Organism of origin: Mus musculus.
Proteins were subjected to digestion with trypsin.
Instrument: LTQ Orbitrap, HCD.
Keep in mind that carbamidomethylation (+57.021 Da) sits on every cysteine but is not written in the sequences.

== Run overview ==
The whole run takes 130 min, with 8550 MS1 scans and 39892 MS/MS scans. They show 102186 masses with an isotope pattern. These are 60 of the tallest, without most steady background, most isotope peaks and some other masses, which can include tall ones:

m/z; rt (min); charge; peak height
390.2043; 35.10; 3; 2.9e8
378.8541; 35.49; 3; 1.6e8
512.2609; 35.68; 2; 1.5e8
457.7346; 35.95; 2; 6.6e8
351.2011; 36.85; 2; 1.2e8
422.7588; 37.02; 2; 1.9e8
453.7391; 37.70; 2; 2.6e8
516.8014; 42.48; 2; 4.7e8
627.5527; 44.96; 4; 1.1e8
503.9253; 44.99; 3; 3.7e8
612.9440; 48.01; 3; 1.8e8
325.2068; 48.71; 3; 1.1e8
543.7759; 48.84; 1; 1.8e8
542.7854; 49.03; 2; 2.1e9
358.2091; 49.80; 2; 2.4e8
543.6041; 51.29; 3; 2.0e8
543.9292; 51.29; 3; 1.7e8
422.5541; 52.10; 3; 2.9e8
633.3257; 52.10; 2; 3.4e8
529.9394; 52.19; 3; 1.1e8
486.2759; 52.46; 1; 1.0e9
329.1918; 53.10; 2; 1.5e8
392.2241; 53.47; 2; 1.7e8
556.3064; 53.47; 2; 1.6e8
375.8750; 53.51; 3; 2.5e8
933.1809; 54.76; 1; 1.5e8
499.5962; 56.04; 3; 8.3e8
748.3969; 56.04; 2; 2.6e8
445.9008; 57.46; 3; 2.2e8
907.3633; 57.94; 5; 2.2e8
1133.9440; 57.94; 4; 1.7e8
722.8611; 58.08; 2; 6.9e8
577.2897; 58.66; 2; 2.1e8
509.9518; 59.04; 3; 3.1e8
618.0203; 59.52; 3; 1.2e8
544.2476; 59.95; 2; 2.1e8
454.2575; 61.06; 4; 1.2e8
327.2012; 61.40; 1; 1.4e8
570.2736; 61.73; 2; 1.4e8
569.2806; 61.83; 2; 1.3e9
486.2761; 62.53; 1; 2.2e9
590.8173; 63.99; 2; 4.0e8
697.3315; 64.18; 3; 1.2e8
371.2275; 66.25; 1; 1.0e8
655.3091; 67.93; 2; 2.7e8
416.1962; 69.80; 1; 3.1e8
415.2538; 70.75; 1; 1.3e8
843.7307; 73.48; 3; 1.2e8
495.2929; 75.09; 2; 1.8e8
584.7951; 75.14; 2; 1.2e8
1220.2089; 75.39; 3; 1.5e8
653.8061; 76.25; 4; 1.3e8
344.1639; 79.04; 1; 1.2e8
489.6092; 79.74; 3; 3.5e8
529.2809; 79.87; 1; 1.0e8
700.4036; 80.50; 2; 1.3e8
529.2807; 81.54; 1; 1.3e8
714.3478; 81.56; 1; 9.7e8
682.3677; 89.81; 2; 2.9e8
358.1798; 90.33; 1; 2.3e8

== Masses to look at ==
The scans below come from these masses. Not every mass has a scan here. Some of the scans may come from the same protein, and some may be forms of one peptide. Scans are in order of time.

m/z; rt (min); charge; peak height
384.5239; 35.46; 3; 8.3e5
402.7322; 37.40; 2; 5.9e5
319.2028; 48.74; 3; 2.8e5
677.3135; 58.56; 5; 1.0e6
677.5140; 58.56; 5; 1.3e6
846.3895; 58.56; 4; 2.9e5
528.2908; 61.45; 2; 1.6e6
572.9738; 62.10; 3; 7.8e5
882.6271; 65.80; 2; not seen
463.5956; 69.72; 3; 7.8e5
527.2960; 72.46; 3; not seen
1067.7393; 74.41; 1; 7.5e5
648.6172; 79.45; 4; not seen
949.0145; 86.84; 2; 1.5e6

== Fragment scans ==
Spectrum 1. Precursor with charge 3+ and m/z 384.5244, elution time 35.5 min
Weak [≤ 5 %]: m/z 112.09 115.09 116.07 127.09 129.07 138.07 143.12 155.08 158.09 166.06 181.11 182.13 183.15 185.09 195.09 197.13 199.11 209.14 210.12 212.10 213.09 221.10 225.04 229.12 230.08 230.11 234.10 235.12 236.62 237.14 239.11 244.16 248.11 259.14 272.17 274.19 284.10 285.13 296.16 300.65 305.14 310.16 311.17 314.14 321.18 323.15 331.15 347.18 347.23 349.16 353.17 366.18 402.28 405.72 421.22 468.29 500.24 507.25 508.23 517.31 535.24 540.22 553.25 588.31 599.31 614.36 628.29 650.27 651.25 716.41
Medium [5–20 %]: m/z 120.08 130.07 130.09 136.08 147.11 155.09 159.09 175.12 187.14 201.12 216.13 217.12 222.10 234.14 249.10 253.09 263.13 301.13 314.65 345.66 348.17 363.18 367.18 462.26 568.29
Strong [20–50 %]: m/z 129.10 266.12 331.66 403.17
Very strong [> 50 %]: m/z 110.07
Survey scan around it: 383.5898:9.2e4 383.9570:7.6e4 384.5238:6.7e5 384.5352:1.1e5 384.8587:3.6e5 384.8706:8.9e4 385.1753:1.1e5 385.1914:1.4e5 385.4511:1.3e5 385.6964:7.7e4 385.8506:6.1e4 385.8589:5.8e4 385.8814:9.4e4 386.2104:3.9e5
Likeliest peptide: HQTWHDLSK (confidence 99%)
What each peak is: 147.11 (y1), 234.14 (y2), 347.23 (y3), 462.26 (y4), 599.31 (y5), 266.12 (b2), 367.18 (b3), 553.25 (b4), 345.66 (b5++), 403.17 (b6++), 129.10 (y1-H2O), 130.09 (y1-NH3), 216.13 (y2-H2O), 217.12 (y2-NH3), 248.11 (b2-H2O), 249.10 (b2-NH3), 349.16 (b3-H2O), 535.24 (b4-H2O), 366.18 (int HDL), 540.22 (int TWHD), 110.07 (Imm-H), 159.09 (Imm-W)

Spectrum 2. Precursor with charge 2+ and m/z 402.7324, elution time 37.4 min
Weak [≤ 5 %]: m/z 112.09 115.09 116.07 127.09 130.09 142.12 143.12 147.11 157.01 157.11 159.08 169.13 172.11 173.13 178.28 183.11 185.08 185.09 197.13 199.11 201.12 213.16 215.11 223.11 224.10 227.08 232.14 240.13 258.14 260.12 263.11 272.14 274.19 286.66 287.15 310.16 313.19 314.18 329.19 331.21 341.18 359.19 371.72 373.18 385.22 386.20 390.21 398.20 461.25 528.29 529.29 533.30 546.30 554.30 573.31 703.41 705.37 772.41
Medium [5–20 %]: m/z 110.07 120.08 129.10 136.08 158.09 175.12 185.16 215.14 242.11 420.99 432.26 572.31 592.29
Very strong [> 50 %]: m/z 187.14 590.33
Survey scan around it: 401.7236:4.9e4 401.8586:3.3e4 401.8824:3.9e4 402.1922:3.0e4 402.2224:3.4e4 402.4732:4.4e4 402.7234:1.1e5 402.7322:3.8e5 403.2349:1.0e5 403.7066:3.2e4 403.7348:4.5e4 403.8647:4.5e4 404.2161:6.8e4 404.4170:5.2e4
Likeliest peptide: TIGTTVGR (confidence 99%)
What each peak is: 175.12 (y1), 232.14 (y2), 331.21 (y3), 432.26 (y4), 533.30 (y5), 590.33 (y6), 703.41 (y7), 215.14 (b2), 157.11 (y1-H2O), 158.09 (y1-NH3), 215.11 (y2-NH3), 314.18 (y3-NH3), 572.31 (y6-H2O), 286.66 (y6-H2O++), 287.15 (y6-NH3++), 197.13 (b2-H2O), 187.14 (a2), 159.08 (int GT), 173.13 (int TV-CO), 183.11 (int TV-H2O), 201.12 (int TV), 240.13 (int TVG-H2O), 242.11 (int GTT-H2O), 258.14 (int TVG), 260.12 (int GTT), 359.19 (int GTTV), 112.09 (Imm-R-NH3)

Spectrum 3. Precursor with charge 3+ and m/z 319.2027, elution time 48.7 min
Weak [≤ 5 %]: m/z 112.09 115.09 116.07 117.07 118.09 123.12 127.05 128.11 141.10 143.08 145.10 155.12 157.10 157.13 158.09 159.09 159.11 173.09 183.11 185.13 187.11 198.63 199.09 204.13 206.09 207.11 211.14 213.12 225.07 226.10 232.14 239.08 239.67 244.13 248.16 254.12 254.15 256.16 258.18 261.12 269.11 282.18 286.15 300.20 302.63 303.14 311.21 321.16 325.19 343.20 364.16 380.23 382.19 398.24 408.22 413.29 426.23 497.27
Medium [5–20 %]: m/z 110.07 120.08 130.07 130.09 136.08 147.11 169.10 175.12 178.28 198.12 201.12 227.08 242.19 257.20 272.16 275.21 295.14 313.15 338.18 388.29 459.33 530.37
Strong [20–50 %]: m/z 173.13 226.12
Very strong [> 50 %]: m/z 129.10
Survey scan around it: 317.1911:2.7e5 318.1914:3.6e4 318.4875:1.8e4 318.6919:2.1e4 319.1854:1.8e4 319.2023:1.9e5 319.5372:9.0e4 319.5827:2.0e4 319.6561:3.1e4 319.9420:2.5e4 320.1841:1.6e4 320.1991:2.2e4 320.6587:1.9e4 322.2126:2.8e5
Likeliest peptide: none found

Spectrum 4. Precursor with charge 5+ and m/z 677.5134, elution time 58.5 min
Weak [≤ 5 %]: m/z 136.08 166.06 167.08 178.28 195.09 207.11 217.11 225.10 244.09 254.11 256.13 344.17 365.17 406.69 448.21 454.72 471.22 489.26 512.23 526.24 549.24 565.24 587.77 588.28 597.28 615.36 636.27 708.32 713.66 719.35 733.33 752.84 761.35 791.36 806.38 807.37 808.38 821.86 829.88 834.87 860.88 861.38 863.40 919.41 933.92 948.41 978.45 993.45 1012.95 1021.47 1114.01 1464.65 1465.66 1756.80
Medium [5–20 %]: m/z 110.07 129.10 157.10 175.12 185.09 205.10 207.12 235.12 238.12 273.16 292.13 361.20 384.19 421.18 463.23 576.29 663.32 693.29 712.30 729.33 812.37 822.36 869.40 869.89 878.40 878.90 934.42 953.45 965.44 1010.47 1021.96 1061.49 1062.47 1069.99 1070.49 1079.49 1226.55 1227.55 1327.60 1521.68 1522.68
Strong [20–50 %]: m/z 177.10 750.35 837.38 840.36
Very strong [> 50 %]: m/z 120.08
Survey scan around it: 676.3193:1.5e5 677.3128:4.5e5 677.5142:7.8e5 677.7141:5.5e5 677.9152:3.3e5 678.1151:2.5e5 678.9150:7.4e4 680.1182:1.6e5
Likeliest peptide: FGSPHADQLGFSPSAQPHGHTFNQSSSSQWR isolated at M+1 (confidence 80%) / FGSPHADQLGFSPSAQ(+0.98)PHGHTFNQSSSSQWR (confidence 10%)
Either deamidation, or the instrument picked a heavier isotope.
What each peak is, taking the likeliest candidate: 175.12 (y1), 361.20 (y2), 489.26 (y3), 576.29 (y4), 663.32 (y5), 750.35 (y6), 837.38 (y7), 965.44 (y8), 1079.49 (y9), 1226.55 (y10), 1327.60 (y11), 1464.65 (y12), 1521.68 (y13), 761.35 (y13++), 829.88 (y14++), 878.40 (y15++), 1021.47 (y18++), 1069.99 (y19++), 713.66 (y19+++), 205.10 (b2), 292.13 (b3), 526.24 (b5), 597.28 (b6), 712.30 (b7), 840.36 (b8), 953.45 (b9), 1010.47 (b10), 344.17 (y2-NH3), 733.33 (y6-NH3), 948.41 (y8-NH3), 1062.47 (y9-NH3), 752.84 (y13-NH3++), 869.40 (y15-H2O++), 869.89 (y15-NH3++), 933.92 (y16-NH3++), 1012.95 (y18-NH3++), 822.36 (b8-H2O), 993.45 (b10-NH3), 1070.49 (b21-NH3++), 177.10 (a2), 812.37 (a8), 157.10 (int SP-CO), 167.08 (int SP-H2O), 185.09 (int SP), 195.09 (int HG), 207.12 (int PH-CO), 235.12 (int PH), 238.12 (int PSA-H2O), 244.09 (int DQ), 256.13 (int PSA), 384.19 (int PSAQ), 421.18 (int PHAD), 549.24 (int PHADQ), 110.07 (Imm-H), 120.08 (Imm-F), 878.90 (y15++ isotope), 934.42 (y16-NH3++ isotope), 1021.96 (y18++ isotope), 1227.55 (y10 isotope), 1465.66 (y12 isotope), 1522.68 (y13 isotope)

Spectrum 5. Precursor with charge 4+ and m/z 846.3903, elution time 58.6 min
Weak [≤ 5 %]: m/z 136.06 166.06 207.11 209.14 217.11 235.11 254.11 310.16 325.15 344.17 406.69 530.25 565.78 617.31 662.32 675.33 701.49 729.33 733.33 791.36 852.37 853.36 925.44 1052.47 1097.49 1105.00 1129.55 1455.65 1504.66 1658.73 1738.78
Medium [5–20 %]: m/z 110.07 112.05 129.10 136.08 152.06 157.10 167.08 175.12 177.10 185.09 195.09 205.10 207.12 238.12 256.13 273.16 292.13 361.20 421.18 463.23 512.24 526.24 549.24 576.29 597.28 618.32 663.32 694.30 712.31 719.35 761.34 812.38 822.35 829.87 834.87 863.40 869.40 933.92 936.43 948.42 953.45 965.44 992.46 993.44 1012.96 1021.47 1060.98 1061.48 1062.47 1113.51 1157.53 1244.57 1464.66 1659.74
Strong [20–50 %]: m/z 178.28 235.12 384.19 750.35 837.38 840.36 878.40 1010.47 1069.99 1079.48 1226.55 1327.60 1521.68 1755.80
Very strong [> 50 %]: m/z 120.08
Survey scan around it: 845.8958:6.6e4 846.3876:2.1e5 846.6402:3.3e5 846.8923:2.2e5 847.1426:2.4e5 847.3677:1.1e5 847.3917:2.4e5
Likeliest peptide: FGSPHADQLGFSPSAQPHGHTFNQSSSSQWR (confidence 99%)
What each peak is: 175.12 (y1), 361.20 (y2), 576.29 (y4), 663.32 (y5), 750.35 (y6), 837.38 (y7), 965.44 (y8), 1079.48 (y9), 1226.55 (y10), 1327.60 (y11), 1464.66 (y12), 1521.68 (y13), 761.34 (y13++), 1658.73 (y14), 829.87 (y14++), 1755.80 (y15), 878.40 (y15++), 1021.47 (y18++), 1069.99 (y19++), 1113.51 (y20++), 205.10 (b2), 292.13 (b3), 526.24 (b5), 597.28 (b6), 712.31 (b7), 840.36 (b8), 953.45 (b9), 1010.47 (b10), 1157.53 (b11), 1244.57 (b12), 936.43 (b27+++), 344.17 (y2-NH3), 733.33 (y6-NH3), 948.42 (y8-NH3), 1061.48 (y9-H2O), 1062.47 (y9-NH3), 1504.66 (y13-NH3), 1738.78 (y15-NH3), 869.40 (y15-H2O++), 933.92 (y16-NH3++), 1012.96 (y18-NH3++), 1060.98 (y19-H2O++), 1105.00 (y20-NH3++), 694.30 (b7-H2O), 822.35 (b8-H2O), 992.46 (b10-H2O), 993.44 (b10-NH3), 177.10 (a2), 1129.55 (a11), 157.10 (int SP-CO), 167.08 (int SP-H2O), 185.09 (int SP), 195.09 (int HG), 207.11 (int FS-CO), 207.12 (int PH-CO), 235.11 (int FS), 235.12 (int PH), 238.12 (int PSA-H2O), 256.13 (int PSA), 384.19 (int PSAQ), 421.18 (int PHAD), 530.25 (int PHGHT), 549.24 (int PHADQ), 662.32 (int PHADQL), 110.07 (Imm-H), 120.08 (Imm-F), 1659.74 (y14 isotope)

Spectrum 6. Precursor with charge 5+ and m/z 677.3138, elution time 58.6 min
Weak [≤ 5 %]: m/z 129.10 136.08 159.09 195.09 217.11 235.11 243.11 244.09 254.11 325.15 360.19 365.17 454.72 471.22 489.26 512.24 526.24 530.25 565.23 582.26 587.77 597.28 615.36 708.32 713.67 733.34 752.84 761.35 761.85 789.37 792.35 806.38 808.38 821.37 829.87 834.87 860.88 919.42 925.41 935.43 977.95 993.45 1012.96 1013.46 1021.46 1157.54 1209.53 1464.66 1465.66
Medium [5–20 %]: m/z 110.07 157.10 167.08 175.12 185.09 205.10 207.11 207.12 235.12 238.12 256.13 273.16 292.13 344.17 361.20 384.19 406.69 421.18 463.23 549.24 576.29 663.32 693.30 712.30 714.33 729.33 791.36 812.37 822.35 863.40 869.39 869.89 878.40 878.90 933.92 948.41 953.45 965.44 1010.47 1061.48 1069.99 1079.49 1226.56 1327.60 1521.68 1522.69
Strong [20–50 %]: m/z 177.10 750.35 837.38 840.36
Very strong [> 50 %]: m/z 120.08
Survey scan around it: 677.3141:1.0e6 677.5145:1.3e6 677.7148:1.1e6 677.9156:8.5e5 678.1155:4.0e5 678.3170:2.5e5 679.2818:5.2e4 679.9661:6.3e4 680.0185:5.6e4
The same neutral mass as scan 5, in a different charge state and at about the same time. Recurring here: that scan's y11, y12, y13, y13++, y14++, y15++, y18++ and y19++.
Likeliest peptide: FGSPHADQLGFSPSAQPHGHTFNQSSSSQWR (confidence 99%)
What each peak is: 175.12 (y1), 361.20 (y2), 489.26 (y3), 576.29 (y4), 663.32 (y5), 750.35 (y6), 837.38 (y7), 965.44 (y8), 1079.49 (y9), 1226.56 (y10), 1327.60 (y11), 1464.66 (y12), 1521.68 (y13), 761.35 (y13++), 829.87 (y14++), 878.40 (y15++), 977.95 (y17++), 1021.46 (y18++), 1069.99 (y19++), 713.67 (y19+++), 205.10 (b2), 292.13 (b3), 526.24 (b5), 597.28 (b6), 712.30 (b7), 840.36 (b8), 953.45 (b9), 1010.47 (b10), 1157.54 (b11), 344.17 (y2-NH3), 948.41 (y8-NH3), 1061.48 (y9-H2O), 821.37 (y14-NH3++), 869.39 (y15-H2O++), 869.89 (y15-NH3++), 933.92 (y16-NH3++), 1012.96 (y18-NH3++), 822.35 (b8-H2O), 935.43 (b9-H2O), 993.45 (b10-NH3), 177.10 (a2), 812.37 (a8), 157.10 (int SP-CO), 167.08 (int SP-H2O), 185.09 (int SP), 195.09 (int HG), 207.11 (int FS-CO), 207.12 (int PH-CO), 235.11 (int FS), 235.12 (int PH), 238.12 (int PSA-H2O), 243.11 (int NQ), 244.09 (int DQ), 256.13 (int PSA), 384.19 (int PSAQ), 421.18 (int PHAD), 530.25 (int PHGHT), 549.24 (int PHADQ), 110.07 (Imm-H), 120.08 (Imm-F), 159.09 (Imm-W), 761.85 (y13++ isotope), 878.90 (y15++ isotope), 1013.46 (y18-NH3++ isotope), 1465.66 (y12 isotope), 1522.69 (y13 isotope)

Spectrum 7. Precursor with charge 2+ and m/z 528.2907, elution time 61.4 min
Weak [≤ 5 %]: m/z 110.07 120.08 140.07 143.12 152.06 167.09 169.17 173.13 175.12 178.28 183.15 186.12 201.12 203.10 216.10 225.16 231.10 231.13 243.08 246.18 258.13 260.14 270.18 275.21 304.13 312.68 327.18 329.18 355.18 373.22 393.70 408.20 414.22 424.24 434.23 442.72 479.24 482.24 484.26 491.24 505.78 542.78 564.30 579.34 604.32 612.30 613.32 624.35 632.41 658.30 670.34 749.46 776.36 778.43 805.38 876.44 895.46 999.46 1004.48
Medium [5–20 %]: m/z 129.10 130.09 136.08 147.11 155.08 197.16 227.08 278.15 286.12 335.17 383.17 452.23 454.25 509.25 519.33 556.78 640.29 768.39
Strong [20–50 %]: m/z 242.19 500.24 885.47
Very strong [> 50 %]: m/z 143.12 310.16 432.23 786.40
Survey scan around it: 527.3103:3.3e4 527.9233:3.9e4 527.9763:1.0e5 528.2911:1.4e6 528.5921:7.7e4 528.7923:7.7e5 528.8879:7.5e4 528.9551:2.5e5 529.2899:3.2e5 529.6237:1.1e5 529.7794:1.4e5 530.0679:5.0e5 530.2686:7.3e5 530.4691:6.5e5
Likeliest peptide: IHYLPPGMK (confidence 90%)
What each peak is: 147.11 (y1), 278.15 (y2), 335.17 (y3), 432.23 (y4), 414.22 (b3), 624.35 (b5), 312.68 (b5++), 778.43 (b7), 129.10 (y1-H2O), 130.09 (y1-NH3), 260.14 (y2-H2O), 286.12 (int PGM), 383.17 (int PPGM), 110.07 (Imm-H), 136.08 (Imm-Y)

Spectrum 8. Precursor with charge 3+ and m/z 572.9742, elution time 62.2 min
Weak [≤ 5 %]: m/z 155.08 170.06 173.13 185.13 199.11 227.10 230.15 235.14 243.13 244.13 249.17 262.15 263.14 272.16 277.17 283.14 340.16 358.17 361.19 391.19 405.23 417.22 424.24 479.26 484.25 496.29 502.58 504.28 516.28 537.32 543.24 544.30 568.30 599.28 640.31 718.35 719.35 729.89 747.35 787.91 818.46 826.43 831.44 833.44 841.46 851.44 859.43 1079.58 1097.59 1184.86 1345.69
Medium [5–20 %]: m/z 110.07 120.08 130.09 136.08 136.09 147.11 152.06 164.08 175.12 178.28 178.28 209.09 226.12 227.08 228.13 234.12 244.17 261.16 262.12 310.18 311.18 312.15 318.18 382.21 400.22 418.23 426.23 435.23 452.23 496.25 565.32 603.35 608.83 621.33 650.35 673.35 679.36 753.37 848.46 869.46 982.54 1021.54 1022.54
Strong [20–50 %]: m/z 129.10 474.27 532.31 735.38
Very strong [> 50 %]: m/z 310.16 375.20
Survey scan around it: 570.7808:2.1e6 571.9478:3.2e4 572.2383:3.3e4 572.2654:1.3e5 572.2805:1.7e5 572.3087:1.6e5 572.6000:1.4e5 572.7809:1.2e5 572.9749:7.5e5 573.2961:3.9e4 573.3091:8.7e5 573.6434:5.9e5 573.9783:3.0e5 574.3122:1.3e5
Likeliest peptide: KTSTPK(+226.08)INFVGGNK (confidence 90%)
What each peak is: 147.11 (y1), 261.16 (y2), 318.18 (y3), 375.20 (y4), 474.27 (y5), 621.33 (y6), 735.38 (y7), 848.46 (y8), 650.35 (y10++), 230.15 (b2), 418.23 (b4), 869.46 (b6), 435.23 (b6++), 982.54 (b7), 129.10 (y1-H2O), 130.09 (y1-NH3), 244.13 (y2-NH3), 358.17 (y4-NH3), 718.35 (y7-NH3), 831.44 (y8-NH3), 400.22 (b4-H2O), 851.44 (b6-H2O), 426.23 (b6-H2O++), 841.46 (a6), 361.19 (int NFV), 565.32 (int PK(+226.08)I), 640.31 (int STPK(+226.08)), 679.36 (int PK(+226.08)IN), 120.08 (Imm-F)

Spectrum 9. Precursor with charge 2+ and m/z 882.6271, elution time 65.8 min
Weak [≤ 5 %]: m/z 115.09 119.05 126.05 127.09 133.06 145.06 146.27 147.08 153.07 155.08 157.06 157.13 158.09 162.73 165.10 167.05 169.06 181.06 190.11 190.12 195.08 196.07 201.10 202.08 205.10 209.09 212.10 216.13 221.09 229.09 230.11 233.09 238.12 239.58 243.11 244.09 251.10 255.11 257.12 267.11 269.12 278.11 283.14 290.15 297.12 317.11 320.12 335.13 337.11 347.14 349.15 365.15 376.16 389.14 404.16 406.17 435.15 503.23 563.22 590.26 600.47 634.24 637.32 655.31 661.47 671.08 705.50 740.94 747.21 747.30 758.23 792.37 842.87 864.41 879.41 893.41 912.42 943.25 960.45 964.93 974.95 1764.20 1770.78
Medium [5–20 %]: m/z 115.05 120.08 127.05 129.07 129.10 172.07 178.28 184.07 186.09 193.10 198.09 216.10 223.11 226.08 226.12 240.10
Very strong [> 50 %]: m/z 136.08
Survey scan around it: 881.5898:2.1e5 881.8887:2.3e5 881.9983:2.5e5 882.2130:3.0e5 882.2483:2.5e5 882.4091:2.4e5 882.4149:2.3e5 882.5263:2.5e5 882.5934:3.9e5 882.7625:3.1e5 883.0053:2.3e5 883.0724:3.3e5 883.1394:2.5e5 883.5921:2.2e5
Likeliest peptide: unknown

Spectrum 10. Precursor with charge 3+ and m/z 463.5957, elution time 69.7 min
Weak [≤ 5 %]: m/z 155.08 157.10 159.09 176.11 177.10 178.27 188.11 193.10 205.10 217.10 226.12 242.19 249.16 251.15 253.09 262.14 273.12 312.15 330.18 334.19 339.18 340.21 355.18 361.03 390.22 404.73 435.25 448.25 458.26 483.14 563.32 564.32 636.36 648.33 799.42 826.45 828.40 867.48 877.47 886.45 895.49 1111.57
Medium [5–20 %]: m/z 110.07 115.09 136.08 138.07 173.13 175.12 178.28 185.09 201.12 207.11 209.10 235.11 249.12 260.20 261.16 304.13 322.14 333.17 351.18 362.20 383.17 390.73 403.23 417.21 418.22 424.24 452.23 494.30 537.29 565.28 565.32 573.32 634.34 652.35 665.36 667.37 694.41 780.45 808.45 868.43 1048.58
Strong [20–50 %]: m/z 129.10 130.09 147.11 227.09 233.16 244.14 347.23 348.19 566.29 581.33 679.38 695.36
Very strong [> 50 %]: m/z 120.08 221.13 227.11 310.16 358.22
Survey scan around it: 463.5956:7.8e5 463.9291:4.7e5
Likeliest peptide: SRPK(+226.08)LSFSLK (confidence 90%)
What each peak is: 147.11 (y1), 260.20 (y2), 347.23 (y3), 494.30 (y4), 581.33 (y5), 694.41 (y6), 1048.58 (y7), 573.32 (y8++), 244.14 (b2), 695.36 (b4), 348.19 (b4++), 808.45 (b5), 404.73 (b5++), 895.49 (b6), 448.25 (b6++), 129.10 (y1-H2O), 130.09 (y1-NH3), 242.19 (y2-H2O), 563.32 (y5-H2O), 564.32 (y8-H2O++), 227.11 (b2-NH3), 339.18 (b4-H2O++), 877.47 (b6-H2O), 1111.57 (b8-H2O), 667.37 (a4), 780.45 (a5), 867.48 (a6), 304.13 (int SFS-H2O), 322.14 (int SFS), 565.32 (int PK(+226.08)L), 652.35 (int PK(+226.08)LS), 799.42 (int PK(+226.08)LSF), 886.45 (int PK(+226.08)LSFS), 120.08 (Imm-F)

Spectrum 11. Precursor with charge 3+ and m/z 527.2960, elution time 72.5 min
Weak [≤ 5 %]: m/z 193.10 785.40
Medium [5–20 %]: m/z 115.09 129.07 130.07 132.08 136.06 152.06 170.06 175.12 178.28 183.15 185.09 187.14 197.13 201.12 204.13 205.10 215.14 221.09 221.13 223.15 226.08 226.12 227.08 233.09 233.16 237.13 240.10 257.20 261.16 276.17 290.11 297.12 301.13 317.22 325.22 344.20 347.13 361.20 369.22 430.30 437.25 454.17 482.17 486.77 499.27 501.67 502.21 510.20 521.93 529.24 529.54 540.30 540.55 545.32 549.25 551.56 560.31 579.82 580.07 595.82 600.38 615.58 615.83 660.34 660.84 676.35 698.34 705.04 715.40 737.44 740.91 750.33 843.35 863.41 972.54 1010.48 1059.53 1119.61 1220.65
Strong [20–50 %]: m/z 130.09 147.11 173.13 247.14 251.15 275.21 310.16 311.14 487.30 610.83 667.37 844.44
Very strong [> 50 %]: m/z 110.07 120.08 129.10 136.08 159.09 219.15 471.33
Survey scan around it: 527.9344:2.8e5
Likeliest peptide: not identified

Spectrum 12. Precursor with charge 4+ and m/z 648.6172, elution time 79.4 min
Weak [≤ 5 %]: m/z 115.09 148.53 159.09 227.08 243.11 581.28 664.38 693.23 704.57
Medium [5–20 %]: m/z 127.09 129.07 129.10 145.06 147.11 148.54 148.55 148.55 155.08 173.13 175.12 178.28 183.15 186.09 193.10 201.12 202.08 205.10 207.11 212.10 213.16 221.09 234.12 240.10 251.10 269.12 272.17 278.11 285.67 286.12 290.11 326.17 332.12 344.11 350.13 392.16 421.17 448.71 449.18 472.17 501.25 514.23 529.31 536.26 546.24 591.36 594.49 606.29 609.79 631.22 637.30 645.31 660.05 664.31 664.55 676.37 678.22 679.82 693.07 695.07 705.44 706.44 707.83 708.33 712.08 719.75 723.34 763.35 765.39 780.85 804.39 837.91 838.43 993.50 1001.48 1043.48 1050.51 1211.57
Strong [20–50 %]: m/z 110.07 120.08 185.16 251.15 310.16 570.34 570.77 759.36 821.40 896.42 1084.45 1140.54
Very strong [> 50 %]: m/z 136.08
Likeliest peptide: no reliable match

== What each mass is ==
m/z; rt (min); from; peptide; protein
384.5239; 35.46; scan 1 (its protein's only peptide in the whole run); HQTWHDLSK; Zbtb11 (rests on one peptide)
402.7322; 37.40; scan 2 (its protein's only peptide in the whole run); TIGTTVGR; Fosl2 (rests on one peptide)
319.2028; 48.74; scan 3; no label; -
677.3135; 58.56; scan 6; FGSPHADQLGFSPSAQPHGHTFNQSSSSQWR; Rbm7
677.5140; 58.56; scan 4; FGSPHADQLGFSPSAQPHGHTFNQSSSSQWR isolated at M+1 (uncertain); Rbm7
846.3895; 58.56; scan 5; FGSPHADQLGFSPSAQPHGHTFNQSSSSQWR; Rbm7
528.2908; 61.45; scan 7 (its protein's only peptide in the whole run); IHYLPPGMK; Dcdc2b (rests on one peptide)
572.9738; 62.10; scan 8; KTSTPK(+226.08)INFVGGNK; Zfr
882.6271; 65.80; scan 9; no label; -
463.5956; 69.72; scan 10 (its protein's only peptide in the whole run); SRPK(+226.08)LSFSLK; Arglu1 (rests on one peptide)
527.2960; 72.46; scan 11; no label; -
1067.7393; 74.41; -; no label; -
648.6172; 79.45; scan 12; no label; -
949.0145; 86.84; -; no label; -